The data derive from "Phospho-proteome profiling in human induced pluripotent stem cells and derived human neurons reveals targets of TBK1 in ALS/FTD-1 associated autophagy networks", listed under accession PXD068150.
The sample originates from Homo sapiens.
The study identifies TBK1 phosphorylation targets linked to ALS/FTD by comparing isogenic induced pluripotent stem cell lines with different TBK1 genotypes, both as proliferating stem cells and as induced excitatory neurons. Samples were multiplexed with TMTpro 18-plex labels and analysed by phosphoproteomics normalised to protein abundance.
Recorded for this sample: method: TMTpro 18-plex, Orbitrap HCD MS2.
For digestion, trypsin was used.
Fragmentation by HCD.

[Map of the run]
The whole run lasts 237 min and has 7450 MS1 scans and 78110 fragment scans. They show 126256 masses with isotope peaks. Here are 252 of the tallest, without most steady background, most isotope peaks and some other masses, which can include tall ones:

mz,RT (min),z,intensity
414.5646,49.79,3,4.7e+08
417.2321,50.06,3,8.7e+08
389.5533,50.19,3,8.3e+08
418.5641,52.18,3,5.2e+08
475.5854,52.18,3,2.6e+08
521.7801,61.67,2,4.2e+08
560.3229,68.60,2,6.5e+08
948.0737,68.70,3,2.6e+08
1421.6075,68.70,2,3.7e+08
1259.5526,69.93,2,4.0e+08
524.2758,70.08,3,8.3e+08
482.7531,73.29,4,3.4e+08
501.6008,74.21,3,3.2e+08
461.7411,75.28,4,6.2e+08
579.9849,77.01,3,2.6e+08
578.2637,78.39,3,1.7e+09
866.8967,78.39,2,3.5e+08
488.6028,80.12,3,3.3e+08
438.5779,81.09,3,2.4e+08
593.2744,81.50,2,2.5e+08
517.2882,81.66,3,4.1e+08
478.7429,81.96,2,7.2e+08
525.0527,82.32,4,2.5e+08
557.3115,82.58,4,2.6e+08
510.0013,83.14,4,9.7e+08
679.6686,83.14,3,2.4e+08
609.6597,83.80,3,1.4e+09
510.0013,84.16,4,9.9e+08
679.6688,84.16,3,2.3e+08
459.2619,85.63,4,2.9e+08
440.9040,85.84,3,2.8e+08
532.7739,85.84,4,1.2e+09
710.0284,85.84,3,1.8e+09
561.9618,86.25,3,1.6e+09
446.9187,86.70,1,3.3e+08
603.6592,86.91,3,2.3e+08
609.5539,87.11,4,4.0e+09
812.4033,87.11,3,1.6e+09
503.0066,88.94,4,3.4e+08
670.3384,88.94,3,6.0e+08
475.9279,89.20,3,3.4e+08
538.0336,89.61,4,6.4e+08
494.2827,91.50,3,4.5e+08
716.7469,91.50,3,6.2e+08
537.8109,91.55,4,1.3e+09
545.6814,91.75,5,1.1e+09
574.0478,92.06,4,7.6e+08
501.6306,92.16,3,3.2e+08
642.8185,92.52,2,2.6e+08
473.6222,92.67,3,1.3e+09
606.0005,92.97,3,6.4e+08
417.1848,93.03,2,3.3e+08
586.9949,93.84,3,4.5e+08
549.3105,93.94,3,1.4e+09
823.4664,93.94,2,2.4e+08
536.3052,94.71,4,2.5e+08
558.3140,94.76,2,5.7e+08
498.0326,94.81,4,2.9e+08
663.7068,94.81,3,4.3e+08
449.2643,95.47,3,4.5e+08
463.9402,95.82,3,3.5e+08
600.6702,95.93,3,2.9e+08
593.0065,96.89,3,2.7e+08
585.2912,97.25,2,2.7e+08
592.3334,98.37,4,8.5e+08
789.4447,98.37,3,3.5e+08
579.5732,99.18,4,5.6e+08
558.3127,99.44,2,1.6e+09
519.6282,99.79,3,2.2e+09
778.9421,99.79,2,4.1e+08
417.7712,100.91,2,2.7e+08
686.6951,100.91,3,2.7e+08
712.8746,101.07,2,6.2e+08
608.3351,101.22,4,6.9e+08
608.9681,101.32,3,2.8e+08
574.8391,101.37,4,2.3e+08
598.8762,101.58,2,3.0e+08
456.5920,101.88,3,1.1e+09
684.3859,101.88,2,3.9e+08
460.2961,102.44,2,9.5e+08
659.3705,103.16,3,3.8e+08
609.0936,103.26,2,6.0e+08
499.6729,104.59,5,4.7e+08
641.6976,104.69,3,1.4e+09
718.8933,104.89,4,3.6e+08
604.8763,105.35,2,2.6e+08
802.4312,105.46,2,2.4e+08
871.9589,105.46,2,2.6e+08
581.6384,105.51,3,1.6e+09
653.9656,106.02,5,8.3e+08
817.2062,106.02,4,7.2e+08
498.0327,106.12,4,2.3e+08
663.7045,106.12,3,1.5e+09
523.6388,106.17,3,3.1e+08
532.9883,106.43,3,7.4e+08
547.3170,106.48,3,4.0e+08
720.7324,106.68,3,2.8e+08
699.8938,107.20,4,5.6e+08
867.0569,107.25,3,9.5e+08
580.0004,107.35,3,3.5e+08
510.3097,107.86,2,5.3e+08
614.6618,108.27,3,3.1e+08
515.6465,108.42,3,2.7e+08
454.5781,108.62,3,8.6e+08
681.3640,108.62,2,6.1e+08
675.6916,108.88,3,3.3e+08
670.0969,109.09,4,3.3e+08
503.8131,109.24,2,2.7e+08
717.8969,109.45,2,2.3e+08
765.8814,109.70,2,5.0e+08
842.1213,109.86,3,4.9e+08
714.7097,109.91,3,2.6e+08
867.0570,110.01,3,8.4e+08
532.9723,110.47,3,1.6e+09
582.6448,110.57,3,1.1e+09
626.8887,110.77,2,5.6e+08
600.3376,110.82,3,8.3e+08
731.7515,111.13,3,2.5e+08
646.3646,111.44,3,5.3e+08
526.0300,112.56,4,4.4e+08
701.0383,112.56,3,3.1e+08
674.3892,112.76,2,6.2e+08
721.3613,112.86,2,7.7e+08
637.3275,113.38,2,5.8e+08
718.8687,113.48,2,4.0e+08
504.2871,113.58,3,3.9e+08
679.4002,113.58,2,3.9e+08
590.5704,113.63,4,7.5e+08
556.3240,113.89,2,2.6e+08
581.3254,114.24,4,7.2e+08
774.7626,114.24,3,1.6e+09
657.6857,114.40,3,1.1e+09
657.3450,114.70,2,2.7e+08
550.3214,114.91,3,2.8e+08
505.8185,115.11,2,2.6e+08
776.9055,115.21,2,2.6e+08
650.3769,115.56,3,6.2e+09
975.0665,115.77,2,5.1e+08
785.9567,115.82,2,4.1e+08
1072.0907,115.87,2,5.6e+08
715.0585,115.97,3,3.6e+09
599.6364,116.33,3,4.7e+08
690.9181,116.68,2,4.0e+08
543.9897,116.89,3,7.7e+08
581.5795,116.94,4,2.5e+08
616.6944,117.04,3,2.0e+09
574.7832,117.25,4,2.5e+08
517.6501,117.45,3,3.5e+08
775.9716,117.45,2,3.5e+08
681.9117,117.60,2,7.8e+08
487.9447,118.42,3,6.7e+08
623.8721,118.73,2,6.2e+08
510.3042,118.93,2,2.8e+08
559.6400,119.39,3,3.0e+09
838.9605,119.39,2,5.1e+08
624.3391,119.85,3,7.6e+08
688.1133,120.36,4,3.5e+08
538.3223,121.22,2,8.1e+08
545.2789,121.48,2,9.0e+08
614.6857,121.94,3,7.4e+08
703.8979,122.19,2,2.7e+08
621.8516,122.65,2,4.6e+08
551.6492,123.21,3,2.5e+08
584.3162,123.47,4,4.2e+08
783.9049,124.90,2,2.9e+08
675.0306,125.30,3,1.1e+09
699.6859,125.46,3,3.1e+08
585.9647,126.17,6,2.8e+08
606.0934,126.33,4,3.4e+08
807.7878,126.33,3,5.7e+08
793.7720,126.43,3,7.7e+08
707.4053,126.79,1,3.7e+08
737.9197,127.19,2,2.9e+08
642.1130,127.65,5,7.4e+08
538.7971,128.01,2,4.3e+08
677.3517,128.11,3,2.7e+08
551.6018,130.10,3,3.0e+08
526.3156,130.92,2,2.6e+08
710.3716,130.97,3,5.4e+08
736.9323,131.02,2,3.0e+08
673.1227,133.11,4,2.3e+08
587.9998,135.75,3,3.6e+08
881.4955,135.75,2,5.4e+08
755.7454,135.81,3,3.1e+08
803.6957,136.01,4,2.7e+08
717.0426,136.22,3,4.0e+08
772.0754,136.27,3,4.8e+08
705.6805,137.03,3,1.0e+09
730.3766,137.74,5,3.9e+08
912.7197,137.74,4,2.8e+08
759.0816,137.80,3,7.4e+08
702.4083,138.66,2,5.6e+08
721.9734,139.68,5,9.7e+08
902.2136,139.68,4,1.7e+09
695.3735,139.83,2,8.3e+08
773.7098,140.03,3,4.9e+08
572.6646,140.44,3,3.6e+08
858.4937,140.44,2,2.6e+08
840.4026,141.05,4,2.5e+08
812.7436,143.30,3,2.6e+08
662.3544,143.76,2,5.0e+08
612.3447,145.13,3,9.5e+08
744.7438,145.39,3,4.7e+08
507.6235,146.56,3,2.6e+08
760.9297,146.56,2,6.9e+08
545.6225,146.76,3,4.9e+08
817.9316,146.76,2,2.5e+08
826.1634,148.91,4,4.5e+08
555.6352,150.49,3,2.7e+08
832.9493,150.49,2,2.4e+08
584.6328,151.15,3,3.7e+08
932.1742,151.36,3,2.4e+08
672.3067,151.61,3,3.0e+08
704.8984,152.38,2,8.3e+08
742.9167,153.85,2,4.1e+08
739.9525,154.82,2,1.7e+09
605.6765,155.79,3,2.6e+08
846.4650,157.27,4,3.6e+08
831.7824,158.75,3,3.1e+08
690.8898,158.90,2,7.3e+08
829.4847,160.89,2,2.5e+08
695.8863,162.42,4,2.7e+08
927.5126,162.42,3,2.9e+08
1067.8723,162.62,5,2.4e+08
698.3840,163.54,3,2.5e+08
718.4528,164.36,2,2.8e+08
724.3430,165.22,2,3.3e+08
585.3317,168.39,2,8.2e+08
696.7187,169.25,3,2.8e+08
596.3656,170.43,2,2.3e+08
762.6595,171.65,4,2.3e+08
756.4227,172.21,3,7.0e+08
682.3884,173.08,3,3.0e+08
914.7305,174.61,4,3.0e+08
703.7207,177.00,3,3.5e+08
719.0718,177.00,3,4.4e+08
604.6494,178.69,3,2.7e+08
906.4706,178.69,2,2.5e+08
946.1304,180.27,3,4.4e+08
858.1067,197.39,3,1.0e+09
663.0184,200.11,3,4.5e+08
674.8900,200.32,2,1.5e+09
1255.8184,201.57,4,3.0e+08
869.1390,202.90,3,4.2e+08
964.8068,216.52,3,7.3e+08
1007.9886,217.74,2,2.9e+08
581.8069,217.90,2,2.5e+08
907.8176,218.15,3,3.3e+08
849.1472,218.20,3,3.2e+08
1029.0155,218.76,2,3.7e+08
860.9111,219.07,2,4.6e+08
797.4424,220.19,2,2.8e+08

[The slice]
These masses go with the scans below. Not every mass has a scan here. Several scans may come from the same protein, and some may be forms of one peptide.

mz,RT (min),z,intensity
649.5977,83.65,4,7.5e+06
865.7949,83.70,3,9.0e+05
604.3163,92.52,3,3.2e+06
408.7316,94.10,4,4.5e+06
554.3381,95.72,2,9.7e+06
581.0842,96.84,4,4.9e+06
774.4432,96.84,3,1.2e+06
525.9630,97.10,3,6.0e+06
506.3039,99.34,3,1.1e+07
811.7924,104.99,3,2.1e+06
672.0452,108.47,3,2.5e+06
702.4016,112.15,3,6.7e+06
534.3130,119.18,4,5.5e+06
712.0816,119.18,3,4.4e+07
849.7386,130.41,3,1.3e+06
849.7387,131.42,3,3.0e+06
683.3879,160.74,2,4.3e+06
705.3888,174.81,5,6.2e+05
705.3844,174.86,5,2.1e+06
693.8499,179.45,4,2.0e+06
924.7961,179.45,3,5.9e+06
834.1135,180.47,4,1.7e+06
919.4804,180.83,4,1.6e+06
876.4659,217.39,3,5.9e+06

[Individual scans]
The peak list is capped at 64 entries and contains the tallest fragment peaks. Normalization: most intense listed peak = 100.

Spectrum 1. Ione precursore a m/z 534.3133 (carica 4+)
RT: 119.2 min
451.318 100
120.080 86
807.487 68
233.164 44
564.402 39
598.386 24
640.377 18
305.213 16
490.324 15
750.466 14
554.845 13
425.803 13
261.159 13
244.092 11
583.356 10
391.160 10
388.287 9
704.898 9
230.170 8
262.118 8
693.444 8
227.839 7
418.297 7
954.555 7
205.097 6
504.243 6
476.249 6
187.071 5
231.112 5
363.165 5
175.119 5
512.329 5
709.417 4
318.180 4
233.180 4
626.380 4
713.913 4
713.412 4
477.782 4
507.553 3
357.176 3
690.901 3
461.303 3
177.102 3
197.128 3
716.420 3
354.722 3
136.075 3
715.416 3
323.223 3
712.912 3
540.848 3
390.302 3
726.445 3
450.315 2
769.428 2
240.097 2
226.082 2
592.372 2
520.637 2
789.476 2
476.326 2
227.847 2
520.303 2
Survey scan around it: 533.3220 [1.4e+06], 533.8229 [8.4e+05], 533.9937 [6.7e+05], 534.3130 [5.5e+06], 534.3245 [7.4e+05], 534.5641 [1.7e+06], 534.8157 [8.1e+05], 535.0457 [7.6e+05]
Assignments: 451.318 -> y1, 598.386 -> y2, 726.445 -> y3, 418.297 -> b1, 425.803 -> b2++, 490.324 -> b3++, 554.845 -> b4++, 583.356 -> b5++, 640.377 -> b6++, 704.898 -> b7++, 709.417 -> y3-NH3, 390.302 -> a1, 187.071 -> internal-EG, 226.082 -> internal-NE-H2O, 244.092 -> internal-NE, 120.080 -> Imm-F, 305.213 -> tag ion
Leading candidate: [+304.2071]-LK[+304.2071]EEGNEQFK[+304.2071] (high, 99%)

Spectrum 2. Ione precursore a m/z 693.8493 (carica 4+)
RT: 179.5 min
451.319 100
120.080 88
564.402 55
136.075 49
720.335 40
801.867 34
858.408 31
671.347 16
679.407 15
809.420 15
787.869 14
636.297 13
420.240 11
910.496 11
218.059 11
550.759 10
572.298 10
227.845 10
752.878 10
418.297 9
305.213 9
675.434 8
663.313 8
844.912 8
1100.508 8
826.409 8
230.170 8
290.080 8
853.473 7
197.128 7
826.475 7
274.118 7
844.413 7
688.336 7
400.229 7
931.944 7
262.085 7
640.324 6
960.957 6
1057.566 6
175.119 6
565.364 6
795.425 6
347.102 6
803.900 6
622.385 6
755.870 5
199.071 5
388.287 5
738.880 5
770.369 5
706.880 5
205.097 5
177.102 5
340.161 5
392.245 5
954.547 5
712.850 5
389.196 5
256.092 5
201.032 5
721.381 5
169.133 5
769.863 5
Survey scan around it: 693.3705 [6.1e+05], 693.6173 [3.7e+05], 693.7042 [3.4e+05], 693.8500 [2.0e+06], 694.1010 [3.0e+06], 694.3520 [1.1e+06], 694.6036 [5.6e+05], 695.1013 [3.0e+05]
Assignments: 451.319 -> y1, 564.402 -> y2, 853.473 -> y4, 910.496 -> y5, 1057.566 -> y6, 420.240 -> b1, 1100.508 -> b6, 550.759 -> b6++, 663.313 -> b8++, 720.335 -> b9++, 801.867 -> b10++, 858.408 -> b11++, 931.944 -> b12++, 675.434 -> y3-H2O, 636.297 -> b3-H3PO4, 671.347 -> b9-H3PO4++, 752.878 -> b10-H3PO4++, 809.420 -> b11-H3PO4++, 392.245 -> a1, 177.102 -> internal-FG-CO, 205.097 -> internal-FG, 218.059 -> internal-GC[+57.0215], 262.085 -> internal-C[+57.0215]E-CO, 290.080 -> internal-C[+57.0215]E, 340.161 -> internal-PQN, 347.102 -> internal-GC[+57.0215]E, 120.080 -> Imm-F, 136.075 -> Imm-Y, 305.213 -> tag ion
Leading candidate: [+304.2071]-DM[+15.9949]S[+79.9663]PLRPQNYLFGC[+57.0215]ELK[+304.2071] (high, 99%)

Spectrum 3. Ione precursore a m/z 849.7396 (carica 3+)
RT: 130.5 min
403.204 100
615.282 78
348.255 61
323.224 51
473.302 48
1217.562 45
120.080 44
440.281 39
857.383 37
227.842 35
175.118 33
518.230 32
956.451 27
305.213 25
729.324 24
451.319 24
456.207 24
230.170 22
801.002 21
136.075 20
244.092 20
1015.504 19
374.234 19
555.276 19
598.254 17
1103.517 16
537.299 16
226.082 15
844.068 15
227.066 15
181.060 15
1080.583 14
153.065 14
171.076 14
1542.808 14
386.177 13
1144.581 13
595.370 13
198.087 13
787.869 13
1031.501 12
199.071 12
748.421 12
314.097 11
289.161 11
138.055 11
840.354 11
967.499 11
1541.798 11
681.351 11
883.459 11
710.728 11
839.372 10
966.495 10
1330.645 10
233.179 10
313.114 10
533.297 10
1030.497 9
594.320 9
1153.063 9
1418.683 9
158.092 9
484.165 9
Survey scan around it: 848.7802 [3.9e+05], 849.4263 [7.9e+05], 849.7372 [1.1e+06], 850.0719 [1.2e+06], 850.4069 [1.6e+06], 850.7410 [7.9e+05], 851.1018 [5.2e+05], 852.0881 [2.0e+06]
Assignments: 175.118 -> y1, 289.161 -> y2, 403.204 -> y3, 518.230 -> y4, 615.282 -> y5, 729.324 -> y6, 857.383 -> y7, 956.451 -> y8, 1103.517 -> y9, 1217.562 -> b9, 1330.645 -> b10, 158.092 -> y1-NH3, 386.177 -> y3-NH3, 598.254 -> y5-NH3, 840.354 -> y7-NH3, 844.068 -> parent-NH3+++, 120.080 -> Imm-F, 136.075 -> Imm-Y, 305.213 -> tag ion
Leading candidate: [+304.2071]-QDSSTGSYSINFVQNPN[+0.9840]NNR (high, 99%)

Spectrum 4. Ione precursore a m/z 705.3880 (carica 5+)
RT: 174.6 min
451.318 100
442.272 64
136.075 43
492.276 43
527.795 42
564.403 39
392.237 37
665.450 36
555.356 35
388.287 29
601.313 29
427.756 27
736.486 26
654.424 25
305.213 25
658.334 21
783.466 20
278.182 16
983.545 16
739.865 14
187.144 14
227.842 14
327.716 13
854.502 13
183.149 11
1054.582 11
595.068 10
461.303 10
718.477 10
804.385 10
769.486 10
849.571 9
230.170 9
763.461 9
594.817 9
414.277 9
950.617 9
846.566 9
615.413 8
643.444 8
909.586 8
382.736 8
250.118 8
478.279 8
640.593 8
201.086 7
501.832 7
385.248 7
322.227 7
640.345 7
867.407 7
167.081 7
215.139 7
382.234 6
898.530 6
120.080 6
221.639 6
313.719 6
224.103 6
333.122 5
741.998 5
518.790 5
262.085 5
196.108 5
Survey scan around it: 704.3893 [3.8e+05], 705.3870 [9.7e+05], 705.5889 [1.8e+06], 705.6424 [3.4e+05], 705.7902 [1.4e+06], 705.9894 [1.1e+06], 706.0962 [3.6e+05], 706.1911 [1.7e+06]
Assignments: 451.318 -> y1, 564.403 -> y2, 665.450 -> y3, 736.486 -> y4, 849.571 -> y5, 950.617 -> y6, 846.566 -> y10++, 442.272 -> b1, 221.639 -> b1++, 555.356 -> b2, 278.182 -> b2++, 654.424 -> b3, 327.716 -> b3++, 783.466 -> b4, 392.237 -> b4++, 854.502 -> b5, 427.756 -> b5++, 983.545 -> b6, 492.276 -> b6++, 1054.582 -> b7, 527.795 -> b7++, 601.313 -> b8++, 658.334 -> b9++, 739.865 -> b10++, 804.385 -> b11++, 718.477 -> y4-H2O, 909.586 -> y12-H3PO4++, 518.790 -> b7-H2O++, 867.407 -> b13-H3PO4++, 414.277 -> a1, 187.144 -> internal-TL-CO, 201.086 -> internal-EA, 215.139 -> internal-TL, 262.085 -> internal-M[+15.9949]N, 333.122 -> internal-AM[+15.9949]N, 643.444 -> internal-PIK[+304.2071], 136.075 -> Imm-Y, 305.213 -> tag ion
Leading candidate: [+304.2071]-HIVEAEAM[+15.9949]NYEGS[+79.9663]PIK[+304.2071]VTLATLK[+304.2071] (high, 99%)

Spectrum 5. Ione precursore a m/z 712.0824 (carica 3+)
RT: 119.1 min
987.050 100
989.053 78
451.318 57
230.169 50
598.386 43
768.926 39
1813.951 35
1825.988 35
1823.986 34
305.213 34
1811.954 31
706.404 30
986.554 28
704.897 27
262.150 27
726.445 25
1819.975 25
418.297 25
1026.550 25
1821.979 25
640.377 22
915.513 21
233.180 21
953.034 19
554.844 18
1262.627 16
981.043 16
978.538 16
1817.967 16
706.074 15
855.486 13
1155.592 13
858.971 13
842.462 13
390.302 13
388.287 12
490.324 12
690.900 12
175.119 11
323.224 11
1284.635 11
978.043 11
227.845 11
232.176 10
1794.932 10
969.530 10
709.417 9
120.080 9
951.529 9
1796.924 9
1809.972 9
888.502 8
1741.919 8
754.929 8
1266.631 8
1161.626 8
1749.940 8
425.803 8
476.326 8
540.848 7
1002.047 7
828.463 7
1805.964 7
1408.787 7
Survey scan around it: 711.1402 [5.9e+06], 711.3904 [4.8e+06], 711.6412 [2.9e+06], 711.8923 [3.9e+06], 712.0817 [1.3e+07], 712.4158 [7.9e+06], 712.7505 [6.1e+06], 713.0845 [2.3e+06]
The same neutral mass as scan 1, at another charge and at about the same time. Shared peaks include that scan's b2++, b3++, b4++, b6++, b7++, y1, y2 and y3.
Assignments: 451.318 -> y1, 598.386 -> y2, 726.445 -> y3, 855.486 -> y4, 969.530 -> y5, 1026.550 -> y6, 1155.592 -> y7, 1284.635 -> y8, 858.971 -> y9++, 418.297 -> b1, 425.803 -> b2++, 490.324 -> b3++, 554.844 -> b4++, 640.377 -> b6++, 1408.787 -> b7, 704.897 -> b7++, 768.926 -> b8++, 842.462 -> b9++, 709.417 -> y3-NH3, 1266.631 -> y8-H2O, 390.302 -> a1, 706.074 -> parent-H2O+++, 706.404 -> parent-NH3+++, 120.080 -> Imm-F, 305.213 -> tag ion
Leading candidate: [+304.2071]-LK[+304.2071]EEGNEQFK[+304.2071] (high, 99%)

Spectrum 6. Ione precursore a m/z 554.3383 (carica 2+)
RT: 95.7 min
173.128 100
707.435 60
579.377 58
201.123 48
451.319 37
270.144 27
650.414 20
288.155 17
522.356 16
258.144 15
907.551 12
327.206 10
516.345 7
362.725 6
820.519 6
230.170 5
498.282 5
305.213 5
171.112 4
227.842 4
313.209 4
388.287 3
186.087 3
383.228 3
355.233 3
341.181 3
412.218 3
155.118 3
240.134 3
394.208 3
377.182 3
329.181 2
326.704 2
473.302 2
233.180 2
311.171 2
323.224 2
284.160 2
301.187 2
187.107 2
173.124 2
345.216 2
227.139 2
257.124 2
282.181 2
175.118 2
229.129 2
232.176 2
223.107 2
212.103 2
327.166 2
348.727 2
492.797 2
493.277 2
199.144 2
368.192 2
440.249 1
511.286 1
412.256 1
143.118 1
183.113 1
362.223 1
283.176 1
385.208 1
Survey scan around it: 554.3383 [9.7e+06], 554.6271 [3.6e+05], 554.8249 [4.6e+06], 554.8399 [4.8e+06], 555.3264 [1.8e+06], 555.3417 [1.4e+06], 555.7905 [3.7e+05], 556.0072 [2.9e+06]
Assignments: 451.319 -> y1, 522.356 -> y2, 579.377 -> y3, 650.414 -> y4, 707.435 -> y5, 820.519 -> y6, 907.551 -> y7, 201.123 -> b2, 288.155 -> b3, 183.113 -> b2-H2O, 270.144 -> b3-H2O, 383.228 -> b4-H2O, 440.249 -> b5-H2O, 511.286 -> b6-H2O, 173.128 -> a2, 143.118 -> internal-LG-CO, 171.112 -> internal-LG, 186.087 -> internal-GAG, 187.107 -> internal-VS, 240.134 -> internal-SLG-H2O, 257.124 -> internal-GAGA, 258.144 -> internal-SLG, 329.181 -> internal-SLGA, 305.213 -> tag ion
Leading candidate: TVSLGAGAK[+304.2071] (high, 99%)

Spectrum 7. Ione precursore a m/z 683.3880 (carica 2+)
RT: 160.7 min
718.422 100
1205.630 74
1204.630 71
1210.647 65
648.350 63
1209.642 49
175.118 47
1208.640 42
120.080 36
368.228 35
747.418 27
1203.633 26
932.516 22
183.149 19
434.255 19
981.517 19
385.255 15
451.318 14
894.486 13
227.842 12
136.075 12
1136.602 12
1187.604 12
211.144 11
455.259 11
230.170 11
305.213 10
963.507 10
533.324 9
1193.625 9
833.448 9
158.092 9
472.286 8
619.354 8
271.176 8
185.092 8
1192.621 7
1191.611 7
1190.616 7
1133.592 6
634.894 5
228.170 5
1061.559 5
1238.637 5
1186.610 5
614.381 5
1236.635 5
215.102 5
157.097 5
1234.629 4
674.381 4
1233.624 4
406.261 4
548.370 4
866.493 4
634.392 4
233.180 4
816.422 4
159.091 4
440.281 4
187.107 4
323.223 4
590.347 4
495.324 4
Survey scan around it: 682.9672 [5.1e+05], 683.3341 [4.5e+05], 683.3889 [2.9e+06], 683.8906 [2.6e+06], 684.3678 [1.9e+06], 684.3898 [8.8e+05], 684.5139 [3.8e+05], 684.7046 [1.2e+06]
Assignments: 175.118 -> y1, 385.255 -> y3, 472.286 -> y4, 619.354 -> y5, 718.422 -> y6, 833.448 -> y7, 932.516 -> y8, 434.255 -> b1, 533.324 -> b2, 648.350 -> b3, 747.418 -> b4, 894.486 -> b5, 981.517 -> b6, 158.092 -> y1-NH3, 271.176 -> y2-NH3, 368.228 -> y3-NH3, 455.259 -> y4-NH3, 816.422 -> y7-NH3, 963.507 -> b6-H2O, 406.261 -> a1, 866.493 -> a5, 674.381 -> parent-H2O++, 157.097 -> internal-SP-CO, 183.149 -> internal-PL-CO, 185.092 -> internal-SP, 187.107 -> internal-VD-CO, 211.144 -> internal-PL, 215.102 -> internal-VD, 120.080 -> Imm-F, 305.213 -> tag ion
Leading candidate: [+304.2071]-EVDVFSPLR (high, 99%)

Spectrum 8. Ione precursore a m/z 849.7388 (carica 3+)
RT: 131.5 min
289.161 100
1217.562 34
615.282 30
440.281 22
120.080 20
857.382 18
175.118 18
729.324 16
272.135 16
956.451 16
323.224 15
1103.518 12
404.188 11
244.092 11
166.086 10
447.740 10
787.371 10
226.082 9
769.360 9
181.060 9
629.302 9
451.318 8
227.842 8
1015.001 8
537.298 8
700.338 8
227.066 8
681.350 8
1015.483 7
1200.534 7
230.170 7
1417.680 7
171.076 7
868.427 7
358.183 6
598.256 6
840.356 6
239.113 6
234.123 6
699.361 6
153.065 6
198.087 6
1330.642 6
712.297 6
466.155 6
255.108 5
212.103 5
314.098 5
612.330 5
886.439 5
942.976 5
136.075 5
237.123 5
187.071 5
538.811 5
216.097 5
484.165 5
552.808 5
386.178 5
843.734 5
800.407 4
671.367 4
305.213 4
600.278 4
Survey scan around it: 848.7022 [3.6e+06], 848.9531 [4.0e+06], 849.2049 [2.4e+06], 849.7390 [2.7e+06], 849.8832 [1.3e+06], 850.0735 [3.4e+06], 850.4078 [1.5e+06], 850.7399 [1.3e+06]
Same precursor as scan 3. A modification may sit on another residue here, which would move the fragments between the two sites. The peaks in common include scan 3's b10, y1, y2, y5, y6, y7, y8 and y9.
Assignments: 175.118 -> y1, 289.161 -> y2, 404.188 -> y3, 615.282 -> y5, 729.324 -> y6, 857.382 -> y7, 956.451 -> y8, 1103.518 -> y9, 1417.680 -> y12, 1217.562 -> b9, 1330.642 -> b10, 272.135 -> y2-NH3, 386.178 -> y3-H2O, 598.256 -> y5-NH3, 712.297 -> y6-NH3, 840.356 -> y7-NH3, 700.338 -> y12-H2O++, 1200.534 -> b9-NH3, 843.734 -> parent-H2O+++, 212.103 -> internal-NP, 120.080 -> Imm-F, 136.075 -> Imm-Y, 305.213 -> tag ion
Leading candidate: [+304.2071]-QDSSTGSYSINFVQNPNN[+0.9840]NR (high, 98%)

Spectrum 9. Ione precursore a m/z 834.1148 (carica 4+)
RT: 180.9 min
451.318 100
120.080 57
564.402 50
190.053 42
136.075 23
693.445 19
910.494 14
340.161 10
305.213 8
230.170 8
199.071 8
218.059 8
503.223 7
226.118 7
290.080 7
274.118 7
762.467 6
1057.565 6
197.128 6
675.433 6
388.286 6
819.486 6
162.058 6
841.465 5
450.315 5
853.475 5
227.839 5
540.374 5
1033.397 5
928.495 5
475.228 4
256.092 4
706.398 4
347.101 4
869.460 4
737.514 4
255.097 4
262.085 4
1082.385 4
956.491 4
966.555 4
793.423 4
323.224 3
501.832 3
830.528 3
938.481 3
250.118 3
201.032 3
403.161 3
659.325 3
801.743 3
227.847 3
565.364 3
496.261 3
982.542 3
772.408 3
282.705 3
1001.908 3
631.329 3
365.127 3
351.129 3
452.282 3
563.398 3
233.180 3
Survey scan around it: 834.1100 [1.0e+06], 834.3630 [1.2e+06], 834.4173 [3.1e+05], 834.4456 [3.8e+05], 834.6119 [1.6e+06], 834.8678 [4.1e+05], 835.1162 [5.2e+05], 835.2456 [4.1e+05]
Against scan 2, the neutral mass is about 561.06 Da heavier. The peaks in common include scan 2's y1, y2, y4, y5 and y6. Moved by the same mass, divided by the ion's charge: scan 2's b10++ to 1082.385 (b17++ here).
Assignments: 451.318 -> y1, 564.402 -> y2, 282.705 -> y2++, 693.445 -> y3, 853.475 -> y4, 910.494 -> y5, 1057.565 -> y6, 1082.385 -> b17++, 675.433 -> y3-H2O, 218.059 -> internal-GC[+57.0215], 226.118 -> internal-PQ, 262.085 -> internal-C[+57.0215]E-CO, 290.080 -> internal-C[+57.0215]E, 340.161 -> internal-PQN, 347.101 -> internal-GC[+57.0215]E, 365.127 -> internal-FGC[+57.0215], 403.161 -> internal-C[+57.0215]EL, 496.261 -> internal-RPQN, 503.223 -> internal-PQNY, 706.398 -> internal-PLRPQN, 120.080 -> Imm-F, 136.075 -> Imm-Y, 305.213 -> tag ion
Leading candidate: [+42.0106]-MEDSMDMDMS[+79.9663]PLRPQNYLFGC[+57.0215]ELK[+304.2071] (medium, 70%); else [+42.0106]-MEDS[+79.9663]MDMDMSPLRPQNYLFGC[+57.0215]ELK[+304.2071] (very low, 15%)
Positional isomers that this scan does not fully resolve.

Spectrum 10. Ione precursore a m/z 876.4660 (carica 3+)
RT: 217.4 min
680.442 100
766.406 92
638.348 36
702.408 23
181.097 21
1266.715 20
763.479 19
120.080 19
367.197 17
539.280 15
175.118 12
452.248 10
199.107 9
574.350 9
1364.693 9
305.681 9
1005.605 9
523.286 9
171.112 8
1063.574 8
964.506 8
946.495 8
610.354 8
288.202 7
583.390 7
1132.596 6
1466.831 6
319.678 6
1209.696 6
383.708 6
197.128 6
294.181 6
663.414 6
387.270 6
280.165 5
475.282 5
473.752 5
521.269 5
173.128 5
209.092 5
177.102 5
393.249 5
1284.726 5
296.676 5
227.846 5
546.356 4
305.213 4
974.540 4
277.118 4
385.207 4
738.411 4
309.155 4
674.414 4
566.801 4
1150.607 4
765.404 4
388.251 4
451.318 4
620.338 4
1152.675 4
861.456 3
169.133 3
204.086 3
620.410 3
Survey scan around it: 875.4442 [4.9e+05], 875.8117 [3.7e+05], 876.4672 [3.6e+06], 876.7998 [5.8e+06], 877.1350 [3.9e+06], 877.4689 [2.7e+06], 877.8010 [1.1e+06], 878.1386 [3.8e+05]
Assignments: 175.118 -> y1, 288.202 -> y2, 387.270 -> y3, 583.390 -> y5, 680.442 -> y6, 861.456 -> y7, 974.540 -> y8, 1364.693 -> y12, 452.248 -> b1, 539.280 -> b2, 638.348 -> b3, 766.406 -> b4, 964.506 -> b6, 1063.574 -> b7, 1150.607 -> b8, 663.414 -> y6-NH3, 763.479 -> y7-H3PO4, 1005.605 -> y9-H3PO4, 1152.675 -> y10-H3PO4, 1209.696 -> y11-H3PO4, 1266.715 -> y12-H3PO4, 1466.831 -> y14-H3PO4, 475.282 -> b2-CH4SO, 521.269 -> b2-H2O, 574.350 -> b3-CH4SO, 620.338 -> b3-H2O, 702.408 -> b4-CH4SO, 946.495 -> b6-H2O, 1132.596 -> b8-H2O, 610.354 -> a3, 738.411 -> a4, 169.133 -> internal-PV-CO, 171.112 -> internal-LG, 181.097 -> internal-PT-H2O, 197.128 -> internal-PV, 199.107 -> internal-PT, 277.118 -> internal-FE, 294.181 -> internal-PPV, 385.207 -> internal-PTVS, 393.249 -> internal-PPVV, 120.080 -> Imm-F, 305.213 -> tag ion
Leading candidate: [+304.2071]-M[+15.9949]SVQPTVSLGGFEIT[+79.9663]PPVVLR (high, 99%)

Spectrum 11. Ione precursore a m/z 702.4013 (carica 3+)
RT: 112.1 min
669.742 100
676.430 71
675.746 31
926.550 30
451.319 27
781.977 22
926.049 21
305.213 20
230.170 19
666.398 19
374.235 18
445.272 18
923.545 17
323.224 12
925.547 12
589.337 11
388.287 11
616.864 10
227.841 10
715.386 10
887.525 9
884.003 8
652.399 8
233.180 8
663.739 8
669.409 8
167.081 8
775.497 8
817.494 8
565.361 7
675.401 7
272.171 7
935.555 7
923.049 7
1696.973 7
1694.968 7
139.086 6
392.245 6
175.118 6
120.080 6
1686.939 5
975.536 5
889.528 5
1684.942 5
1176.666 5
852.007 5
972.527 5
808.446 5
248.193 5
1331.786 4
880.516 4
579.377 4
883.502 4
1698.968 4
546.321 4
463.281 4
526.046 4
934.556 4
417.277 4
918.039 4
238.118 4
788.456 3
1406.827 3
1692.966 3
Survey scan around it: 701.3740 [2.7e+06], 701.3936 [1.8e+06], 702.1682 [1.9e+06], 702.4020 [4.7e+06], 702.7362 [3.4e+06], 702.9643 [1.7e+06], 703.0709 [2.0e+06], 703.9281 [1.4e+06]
Assignments: 451.319 -> y1, 579.377 -> y2, 676.430 -> y3, 775.497 -> y4, 781.977 -> y10++, 817.494 -> y11++, 715.386 -> b9++, 445.272 -> b2-H3PO4, 616.864 -> b8-H3PO4++, 1331.786 -> b9-H3PO4, 666.398 -> b9-H3PO4++, 669.742 -> parent-H3PO4+++, 788.456 -> internal-PGGGSK[+304.2071], 305.213 -> tag ion
Leading candidate: [+304.2071]-S[+79.9663]APGGGSK[+304.2071]VPQK[+304.2071] (medium, 70%); else [+304.2071]-SAPGGGS[+79.9663]K[+304.2071]VPQK[+304.2071] (very low, 30%)
Positional isomers that this scan does not fully resolve.

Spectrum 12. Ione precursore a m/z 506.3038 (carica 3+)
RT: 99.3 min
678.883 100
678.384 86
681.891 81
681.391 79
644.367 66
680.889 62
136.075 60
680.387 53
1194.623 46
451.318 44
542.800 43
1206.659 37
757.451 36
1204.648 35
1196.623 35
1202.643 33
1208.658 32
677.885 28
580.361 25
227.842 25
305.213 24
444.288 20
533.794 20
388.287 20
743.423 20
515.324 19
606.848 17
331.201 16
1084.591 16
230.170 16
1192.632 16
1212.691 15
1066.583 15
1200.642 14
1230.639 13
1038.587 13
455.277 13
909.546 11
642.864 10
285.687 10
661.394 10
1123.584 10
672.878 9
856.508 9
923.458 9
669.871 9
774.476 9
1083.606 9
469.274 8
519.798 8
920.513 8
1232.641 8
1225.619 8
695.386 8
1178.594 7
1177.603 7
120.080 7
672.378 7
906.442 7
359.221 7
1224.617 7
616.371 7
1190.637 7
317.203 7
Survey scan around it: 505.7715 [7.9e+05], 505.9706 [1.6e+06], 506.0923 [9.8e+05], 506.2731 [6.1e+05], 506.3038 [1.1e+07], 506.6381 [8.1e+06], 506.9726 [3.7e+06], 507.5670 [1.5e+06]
Assignments: 451.318 -> y1, 580.361 -> y2, 743.423 -> y3, 856.508 -> y4, 661.394 -> b3, 331.201 -> b3++, 774.476 -> b4, 469.274 -> b5++, 1066.583 -> b6, 533.794 -> b6++, 515.324 -> b2-NH3, 644.367 -> b3-NH3, 757.451 -> b4-NH3, 920.513 -> b5-NH3, 1038.587 -> a6, 136.075 -> Imm-Y, 305.213 -> tag ion
Leading candidate: [+304.2071]-RAELYEK[+304.2071] (high, 98%)

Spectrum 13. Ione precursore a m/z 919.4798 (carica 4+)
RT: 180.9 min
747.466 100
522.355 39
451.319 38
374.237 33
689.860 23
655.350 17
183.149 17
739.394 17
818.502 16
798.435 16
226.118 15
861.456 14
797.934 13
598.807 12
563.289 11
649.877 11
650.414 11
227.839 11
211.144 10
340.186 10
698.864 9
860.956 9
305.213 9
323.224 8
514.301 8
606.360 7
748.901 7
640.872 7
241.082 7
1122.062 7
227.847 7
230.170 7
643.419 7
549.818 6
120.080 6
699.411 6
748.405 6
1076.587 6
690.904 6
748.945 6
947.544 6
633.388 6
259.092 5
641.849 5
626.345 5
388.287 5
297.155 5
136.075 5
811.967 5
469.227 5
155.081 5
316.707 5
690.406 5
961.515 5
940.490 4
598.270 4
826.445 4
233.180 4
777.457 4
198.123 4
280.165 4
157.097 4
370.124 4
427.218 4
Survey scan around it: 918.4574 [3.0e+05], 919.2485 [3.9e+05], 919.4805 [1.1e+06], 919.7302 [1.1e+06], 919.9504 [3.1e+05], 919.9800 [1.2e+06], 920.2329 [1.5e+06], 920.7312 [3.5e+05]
Assignments: 451.319 -> y1, 522.355 -> y2, 650.414 -> y3, 747.466 -> y4, 374.237 -> y4++, 818.502 -> y5, 947.544 -> y6, 1076.587 -> y7, 940.490 -> b5, 563.289 -> b7++, 598.807 -> b8++, 655.350 -> b9++, 698.864 -> b10++, 748.405 -> b11++, 797.934 -> b12++, 826.445 -> b13++, 633.388 -> y3-NH3, 643.419 -> b3-H3PO4, 514.301 -> b7-H3PO4++, 549.818 -> b8-H3PO4++, 606.360 -> b9-H3PO4++, 649.877 -> b10-H3PO4++, 689.860 -> b10-H2O++, 699.411 -> b11-H3PO4++, 739.394 -> b11-H2O++, 748.945 -> b12-H3PO4++, 777.457 -> b13-H3PO4++, 860.956 -> b14-H2O++, 1122.062 -> b19-NH3++, 157.097 -> internal-VG, 183.149 -> internal-PL-CO, 198.123 -> internal-PQ-CO, 211.144 -> internal-PL, 226.118 -> internal-PQ, 241.082 -> internal-EE-H2O, 259.092 -> internal-EE, 297.155 -> internal-APQ, 340.186 -> internal-PLE, 427.218 -> internal-SPLE, 469.227 -> internal-PLEE, 598.270 -> internal-PLEEE, 305.213 -> tag ion, 748.901 -> b11++ M+1, 798.435 -> b12++ M+1, 861.456 -> b14-H2O++ M+1
Leading candidate: [+304.2071]-RLS[+79.9663]AQGQAISVVGSLSSM[+15.9949]SPLEEEAPQAK[+304.2071] (high, 99%)

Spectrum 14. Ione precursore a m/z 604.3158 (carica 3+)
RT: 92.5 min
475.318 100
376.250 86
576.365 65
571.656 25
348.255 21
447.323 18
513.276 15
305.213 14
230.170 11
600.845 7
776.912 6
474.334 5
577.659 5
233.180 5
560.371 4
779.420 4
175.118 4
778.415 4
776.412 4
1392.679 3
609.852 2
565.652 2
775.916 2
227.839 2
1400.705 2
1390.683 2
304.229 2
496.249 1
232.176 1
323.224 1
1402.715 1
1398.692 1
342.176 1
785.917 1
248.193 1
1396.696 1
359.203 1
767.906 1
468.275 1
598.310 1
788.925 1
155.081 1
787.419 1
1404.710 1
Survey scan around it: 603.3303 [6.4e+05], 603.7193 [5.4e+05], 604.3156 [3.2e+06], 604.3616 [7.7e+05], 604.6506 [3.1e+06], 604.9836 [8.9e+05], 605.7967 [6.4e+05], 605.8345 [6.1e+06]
Assignments: 175.118 -> y1, 359.203 -> y3, 513.276 -> y5, 468.275 -> b1, 342.176 -> y3-NH3, 496.249 -> y5-NH3, 600.845 -> b6-H3PO4++, 571.656 -> parent-H3PO4+++, 598.310 -> parent-H2O+++, 305.213 -> tag ion
Leading candidate: [+304.2071]-YSGSK[+304.2071]S[+79.9663]PGPSR (medium, 65%); else [+304.2071]-YS[+79.9663]GSK[+304.2071]SPGPSR (very low, 10%); else [+304.2071]-YSGS[+79.9663]K[+304.2071]SPGPSR (very low, 10%)
Positional isomers that this scan does not fully resolve.

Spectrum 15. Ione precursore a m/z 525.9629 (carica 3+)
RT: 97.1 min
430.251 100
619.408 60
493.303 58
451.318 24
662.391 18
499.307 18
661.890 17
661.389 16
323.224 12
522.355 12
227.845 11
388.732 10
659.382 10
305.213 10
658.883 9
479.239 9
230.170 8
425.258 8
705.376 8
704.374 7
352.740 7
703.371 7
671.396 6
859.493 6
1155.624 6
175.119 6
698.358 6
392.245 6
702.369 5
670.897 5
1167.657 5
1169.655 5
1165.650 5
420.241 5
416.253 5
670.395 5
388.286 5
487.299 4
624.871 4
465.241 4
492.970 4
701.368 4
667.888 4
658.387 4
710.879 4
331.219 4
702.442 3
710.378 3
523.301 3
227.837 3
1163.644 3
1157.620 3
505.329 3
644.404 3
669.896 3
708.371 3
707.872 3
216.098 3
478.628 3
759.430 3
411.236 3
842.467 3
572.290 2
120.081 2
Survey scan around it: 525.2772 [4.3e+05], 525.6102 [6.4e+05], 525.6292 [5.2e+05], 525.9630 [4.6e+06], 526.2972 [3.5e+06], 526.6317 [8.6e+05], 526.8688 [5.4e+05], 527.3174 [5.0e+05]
Assignments: 451.318 -> y1, 522.355 -> y2, 619.408 -> y3, 392.245 -> b1, 505.329 -> b2, 331.219 -> b3++, 388.732 -> b4++, 479.239 -> b5++, 702.442 -> y4-H3PO4, 644.404 -> b3-NH3, 759.430 -> b4-NH3, 859.493 -> b5-H3PO4, 430.251 -> b5-H3PO4++, 493.303 -> parent-H3PO4+++, 305.213 -> tag ion
Leading candidate: [+304.2071]-SIRDT[+79.9663]PAK[+304.2071] (high, 99%)

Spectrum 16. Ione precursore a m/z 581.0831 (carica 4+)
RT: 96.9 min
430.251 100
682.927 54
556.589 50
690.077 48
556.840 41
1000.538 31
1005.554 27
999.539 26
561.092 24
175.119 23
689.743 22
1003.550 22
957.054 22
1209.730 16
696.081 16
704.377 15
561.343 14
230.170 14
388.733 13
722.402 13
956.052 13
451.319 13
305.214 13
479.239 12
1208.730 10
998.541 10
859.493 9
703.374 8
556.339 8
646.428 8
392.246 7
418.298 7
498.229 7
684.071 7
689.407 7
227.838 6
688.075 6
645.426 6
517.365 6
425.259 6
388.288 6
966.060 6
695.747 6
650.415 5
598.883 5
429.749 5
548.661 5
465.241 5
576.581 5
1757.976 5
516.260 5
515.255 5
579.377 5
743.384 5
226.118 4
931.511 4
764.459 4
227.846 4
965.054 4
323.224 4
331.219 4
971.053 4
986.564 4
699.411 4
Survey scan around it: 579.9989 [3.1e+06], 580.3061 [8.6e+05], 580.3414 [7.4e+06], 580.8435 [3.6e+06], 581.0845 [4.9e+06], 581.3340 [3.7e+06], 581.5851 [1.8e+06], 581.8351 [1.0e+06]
Against scan 15, the neutral mass is about 745.44 Da heavier. Recurring here: scan 15's b1, b3++, b4++, b5++ and y1.
Assignments: 451.319 -> y1, 579.377 -> y2, 650.415 -> y3, 764.459 -> y4, 598.883 -> y5++, 682.927 -> y7++, 392.246 -> b1, 331.219 -> b3++, 388.733 -> b4++, 479.239 -> b5++, 859.493 -> b5-H3PO4, 430.251 -> b5-H3PO4++, 556.589 -> parent-H3PO4++++, 576.581 -> parent-H2O++++, 305.214 -> tag ion, 556.840 -> parent-H3PO4++++ M+1
Leading candidate: [+304.2071]-SIRDT[+79.9663]PAK[+304.2071]NAQK[+304.2071] (high, 99%)

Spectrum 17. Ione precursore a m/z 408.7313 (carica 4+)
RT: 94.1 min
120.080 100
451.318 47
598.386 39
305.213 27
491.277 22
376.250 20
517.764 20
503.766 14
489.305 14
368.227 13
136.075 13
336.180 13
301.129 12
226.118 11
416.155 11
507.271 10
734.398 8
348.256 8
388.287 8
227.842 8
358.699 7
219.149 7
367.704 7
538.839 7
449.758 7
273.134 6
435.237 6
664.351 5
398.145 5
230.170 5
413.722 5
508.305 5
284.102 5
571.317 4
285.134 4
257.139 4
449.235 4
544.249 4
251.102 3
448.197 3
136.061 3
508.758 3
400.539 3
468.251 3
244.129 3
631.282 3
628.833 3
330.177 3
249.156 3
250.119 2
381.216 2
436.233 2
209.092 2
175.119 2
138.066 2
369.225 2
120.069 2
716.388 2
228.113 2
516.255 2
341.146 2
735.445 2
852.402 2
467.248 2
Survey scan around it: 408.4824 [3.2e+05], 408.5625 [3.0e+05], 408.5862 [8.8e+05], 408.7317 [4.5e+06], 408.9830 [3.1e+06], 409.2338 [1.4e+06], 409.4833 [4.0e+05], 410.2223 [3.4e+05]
Assignments: 451.318 -> y1, 598.386 -> y2, 735.445 -> y3, 368.227 -> y3++, 449.758 -> y4++, 507.271 -> y5++, 734.398 -> b4, 367.704 -> b4++, 449.235 -> b5++, 517.764 -> b6++, 716.388 -> b4-H2O, 358.699 -> b4-H2O++, 508.758 -> b6-H2O++, 257.139 -> internal-HF-CO, 273.134 -> internal-YH-CO, 285.134 -> internal-HF, 301.129 -> internal-YH, 416.155 -> internal-DYH, 448.197 -> internal-YHF, 120.080 -> Imm-F, 136.075 -> Imm-Y, 305.213 -> tag ion
Leading candidate: ADK[+304.2071]DYHFK[+304.2071] (high, 99%)

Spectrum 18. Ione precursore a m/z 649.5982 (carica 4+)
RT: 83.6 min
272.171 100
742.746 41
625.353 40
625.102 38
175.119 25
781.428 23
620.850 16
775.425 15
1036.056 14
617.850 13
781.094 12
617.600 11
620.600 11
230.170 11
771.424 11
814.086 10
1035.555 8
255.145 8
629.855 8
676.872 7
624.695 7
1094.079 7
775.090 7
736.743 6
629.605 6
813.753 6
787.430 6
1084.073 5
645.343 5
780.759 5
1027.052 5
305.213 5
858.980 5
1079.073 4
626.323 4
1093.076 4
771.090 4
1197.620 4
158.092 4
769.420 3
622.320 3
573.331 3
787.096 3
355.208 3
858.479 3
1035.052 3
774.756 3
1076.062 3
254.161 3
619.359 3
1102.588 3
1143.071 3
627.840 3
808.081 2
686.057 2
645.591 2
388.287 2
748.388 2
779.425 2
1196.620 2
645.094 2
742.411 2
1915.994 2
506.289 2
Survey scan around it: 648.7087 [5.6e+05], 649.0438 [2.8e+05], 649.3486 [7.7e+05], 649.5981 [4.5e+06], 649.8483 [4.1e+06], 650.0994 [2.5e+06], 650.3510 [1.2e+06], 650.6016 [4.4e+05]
Assignments: 175.119 -> y1, 272.171 -> y2, 622.320 -> y8++, 506.289 -> b2, 748.388 -> b4, 619.359 -> b6++, 676.872 -> b7++, 624.695 -> b9+++, 686.057 -> b11+++, 158.092 -> y1-NH3, 254.161 -> y2-H2O, 255.145 -> y2-NH3, 355.208 -> y3-H3PO4, 626.323 -> y6-H3PO4, 573.331 -> y8-H3PO4++, 625.102 -> parent-H3PO4++++, 645.094 -> parent-H2O++++, 645.343 -> parent-NH3++++, 305.213 -> tag ion, 625.353 -> parent-H3PO4++++ M+1, 645.591 -> parent-NH3++++ M+1
Leading candidate: [+304.2071]-SNQNGK[+304.2071]DSK[+304.2071]PSST[+79.9663]PR (fairly high, 85%); else [+304.2071]-SNQNGK[+304.2071]DSK[+304.2071]PSS[+79.9663]TPR (very low, 5%); else [+304.2071]-SNQNGK[+304.2071]DSK[+304.2071]PS[+79.9663]STPR (very low, 5%)
Positional isomers that this scan does not fully resolve.

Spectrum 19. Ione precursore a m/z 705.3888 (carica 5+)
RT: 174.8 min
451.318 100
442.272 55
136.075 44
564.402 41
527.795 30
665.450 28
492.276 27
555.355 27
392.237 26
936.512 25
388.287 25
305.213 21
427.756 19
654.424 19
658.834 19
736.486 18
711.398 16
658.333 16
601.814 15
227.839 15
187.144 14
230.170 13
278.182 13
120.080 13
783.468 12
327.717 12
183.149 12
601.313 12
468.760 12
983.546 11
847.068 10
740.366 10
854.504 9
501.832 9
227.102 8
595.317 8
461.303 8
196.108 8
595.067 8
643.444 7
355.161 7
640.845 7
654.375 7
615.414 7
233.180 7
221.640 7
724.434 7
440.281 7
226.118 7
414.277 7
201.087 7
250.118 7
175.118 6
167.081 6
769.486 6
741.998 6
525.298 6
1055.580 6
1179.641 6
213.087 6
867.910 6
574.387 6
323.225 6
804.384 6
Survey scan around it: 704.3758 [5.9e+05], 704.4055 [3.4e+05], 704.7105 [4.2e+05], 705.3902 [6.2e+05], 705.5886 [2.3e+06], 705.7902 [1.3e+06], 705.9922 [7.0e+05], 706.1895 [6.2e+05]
The same precursor as scan 4 and at about the same time. The peaks in common include that scan's b7++, b8++, b9++, b11++, y1, y2, y3 and y4.
Assignments: 451.318 -> y1, 564.402 -> y2, 665.450 -> y3, 736.486 -> y4, 442.272 -> b1, 221.640 -> b1++, 555.355 -> b2, 278.182 -> b2++, 654.424 -> b3, 327.717 -> b3++, 783.468 -> b4, 392.237 -> b4++, 854.504 -> b5, 427.756 -> b5++, 983.546 -> b6, 492.276 -> b6++, 527.795 -> b7++, 601.313 -> b8++, 658.333 -> b9++, 804.384 -> b11++, 414.277 -> a1, 201.087 -> internal-EA, 643.444 -> internal-PIK[+304.2071], 136.075 -> Imm-Y, 305.213 -> tag ion, 601.814 -> b8++ M+1, 658.834 -> b9++ M+1
Leading candidate: [+304.2071]-HIVEAEAM[+15.9949]NYEGS[+79.9663]PIK[+304.2071]VTLATLK[+304.2071] (medium, 80%); else [+304.2071]-HIVEAEAM[+15.9949]NYEGSPIK[+304.2071]VT[+79.9663]LATLK[+304.2071] (very low, 15%)
Positional isomers that this scan does not fully resolve.

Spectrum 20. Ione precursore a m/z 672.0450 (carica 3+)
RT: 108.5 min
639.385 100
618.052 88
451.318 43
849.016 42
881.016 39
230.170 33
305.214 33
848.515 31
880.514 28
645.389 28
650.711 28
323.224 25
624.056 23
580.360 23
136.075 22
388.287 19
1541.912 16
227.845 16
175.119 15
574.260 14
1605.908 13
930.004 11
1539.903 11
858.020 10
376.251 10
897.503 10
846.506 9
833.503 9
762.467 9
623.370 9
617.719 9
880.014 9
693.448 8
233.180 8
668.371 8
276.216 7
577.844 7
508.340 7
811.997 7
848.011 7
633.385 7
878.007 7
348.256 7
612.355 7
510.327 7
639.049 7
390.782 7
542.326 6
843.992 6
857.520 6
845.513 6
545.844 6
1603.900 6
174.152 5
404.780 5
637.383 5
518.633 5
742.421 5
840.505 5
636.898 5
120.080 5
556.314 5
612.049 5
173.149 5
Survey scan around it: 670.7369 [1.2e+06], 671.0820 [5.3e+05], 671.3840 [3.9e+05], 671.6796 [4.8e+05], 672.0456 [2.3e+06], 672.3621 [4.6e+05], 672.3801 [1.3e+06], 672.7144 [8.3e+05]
Assignments: 451.318 -> y1, 580.360 -> y2, 693.448 -> y3, 376.251 -> b1, 404.780 -> b2++, 542.326 -> b4++, 577.844 -> b5++, 762.467 -> y4-H3PO4, 833.503 -> y5-H3PO4, 612.355 -> b6-H3PO4++, 348.256 -> a1, 639.385 -> parent-H3PO4+++, 650.711 -> parent-CH4SO+++, 305.214 -> tag ion
Leading candidate: [+304.2071]-AK[+304.2071]M[+15.9949]QAS[+79.9663]IEK[+304.2071] (high, 99%)

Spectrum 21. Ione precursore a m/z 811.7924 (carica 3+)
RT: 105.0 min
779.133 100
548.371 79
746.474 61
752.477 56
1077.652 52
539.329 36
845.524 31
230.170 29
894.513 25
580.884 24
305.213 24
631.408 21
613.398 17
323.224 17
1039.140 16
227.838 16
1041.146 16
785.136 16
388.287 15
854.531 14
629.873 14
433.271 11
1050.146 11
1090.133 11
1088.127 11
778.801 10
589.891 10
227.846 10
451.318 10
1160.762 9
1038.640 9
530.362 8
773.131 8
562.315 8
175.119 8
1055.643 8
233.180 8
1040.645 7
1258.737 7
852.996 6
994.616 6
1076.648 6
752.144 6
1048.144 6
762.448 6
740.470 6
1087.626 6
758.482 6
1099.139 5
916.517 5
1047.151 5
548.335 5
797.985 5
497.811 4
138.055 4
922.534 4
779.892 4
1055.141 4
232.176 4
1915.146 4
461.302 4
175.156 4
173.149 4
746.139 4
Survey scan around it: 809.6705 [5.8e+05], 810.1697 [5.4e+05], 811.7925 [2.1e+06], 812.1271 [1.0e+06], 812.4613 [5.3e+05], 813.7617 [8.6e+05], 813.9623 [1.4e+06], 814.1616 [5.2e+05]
Assignments: 451.318 -> y1, 548.371 -> y2, 1258.737 -> y5, 629.873 -> y5++, 433.271 -> b1, 562.315 -> b2, 994.616 -> b3, 497.811 -> b3++, 852.996 -> b6++, 530.362 -> y2-H2O, 631.408 -> y3-H3PO4, 1160.762 -> y5-H3PO4, 580.884 -> y5-H3PO4++, 1077.652 -> b4-H3PO4, 539.329 -> b4-H3PO4++, 894.513 -> b7-H3PO4++, 779.133 -> parent-H3PO4+++, 305.213 -> tag ion
Leading candidate: [+304.2071]-QEK[+304.2071]T[+79.9663]PK[+304.2071]T[+79.9663]PK[+304.2071] (high, 99%)

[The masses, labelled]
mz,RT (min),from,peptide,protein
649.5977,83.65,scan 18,[+304.2071]-SNQNGK[+304.2071]DSK[+304.2071]PSST[+79.9663]PR (site uncertain),NPM1
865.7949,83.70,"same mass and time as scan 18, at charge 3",[+304.2071]-SNQNGK[+304.2071]DSK[+304.2071]PSST[+79.9663]PR (site uncertain),NPM1
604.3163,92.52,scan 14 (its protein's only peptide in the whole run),[+304.2071]-YSGSK[+304.2071]S[+79.9663]PGPSR (site uncertain),DCLK2 (rests on one peptide)
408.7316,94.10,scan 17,ADK[+304.2071]DYHFK[+304.2071],NPM1
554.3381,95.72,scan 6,TVSLGAGAK[+304.2071],NPM1
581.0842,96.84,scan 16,[+304.2071]-SIRDT[+79.9663]PAK[+304.2071]NAQK[+304.2071],NPM1
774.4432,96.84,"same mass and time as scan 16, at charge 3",[+304.2071]-SIRDT[+79.9663]PAK[+304.2071]NAQK[+304.2071],NPM1
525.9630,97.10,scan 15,[+304.2071]-SIRDT[+79.9663]PAK[+304.2071],NPM1
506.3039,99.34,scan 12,[+304.2071]-RAELYEK[+304.2071],TTC1
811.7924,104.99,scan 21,[+304.2071]-QEK[+304.2071]T[+79.9663]PK[+304.2071]T[+79.9663]PK[+304.2071],NPM1
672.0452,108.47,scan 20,[+304.2071]-AK[+304.2071]M[+15.9949]QAS[+79.9663]IEK[+304.2071],NPM1
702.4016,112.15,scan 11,[+304.2071]-S[+79.9663]APGGGSK[+304.2071]VPQK[+304.2071] (site uncertain),NPM1
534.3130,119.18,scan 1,[+304.2071]-LK[+304.2071]EEGNEQFK[+304.2071],TTC1
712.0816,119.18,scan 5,[+304.2071]-LK[+304.2071]EEGNEQFK[+304.2071],TTC1
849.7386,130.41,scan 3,[+304.2071]-QDSSTGSYSINFVQNPN[+0.9840]NNR,TTC1
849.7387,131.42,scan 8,[+304.2071]-QDSSTGSYSINFVQNPNN[+0.9840]NR,TTC1
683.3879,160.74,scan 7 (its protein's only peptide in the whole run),[+304.2071]-EVDVFSPLR,CNNM3 (rests on one peptide)
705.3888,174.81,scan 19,[+304.2071]-HIVEAEAM[+15.9949]NYEGS[+79.9663]PIK[+304.2071]VTLATLK[+304.2071] (site uncertain),NPM1
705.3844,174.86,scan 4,[+304.2071]-HIVEAEAM[+15.9949]NYEGS[+79.9663]PIK[+304.2071]VTLATLK[+304.2071],NPM1
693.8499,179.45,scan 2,[+304.2071]-DM[+15.9949]S[+79.9663]PLRPQNYLFGC[+57.0215]ELK[+304.2071],NPM1
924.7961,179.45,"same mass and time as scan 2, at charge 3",[+304.2071]-DM[+15.9949]S[+79.9663]PLRPQNYLFGC[+57.0215]ELK[+304.2071],NPM1
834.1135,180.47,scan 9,[+42.0106]-MEDSMDMDMS[+79.9663]PLRPQNYLFGC[+57.0215]ELK[+304.2071] (site uncertain),NPM1
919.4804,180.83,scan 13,[+304.2071]-RLS[+79.9663]AQGQAISVVGSLSSM[+15.9949]SPLEEEAPQAK[+304.2071],SYMPK
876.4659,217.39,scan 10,[+304.2071]-M[+15.9949]SVQPTVSLGGFEIT[+79.9663]PPVVLR,NPM1

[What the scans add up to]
- Scans 1, 3, 5, 8 and 12: 3 peptides of Tetratricopeptide repeat protein 1 (TTC1, Q99614). These scans cover residues 119-128, 195-201 and 273-292 of its 292 residues.
- Scans 2, 4, 6, 9, 10, 11, 15, 16, 17, 18, 19, 20 and 21: 12 peptides of Nucleophosmin (NPM1, P06748). These scans cover residues 1-32, 46-54, 58-101, 143-154, 195-221, 231-239 and 249-257 of its 294 residues.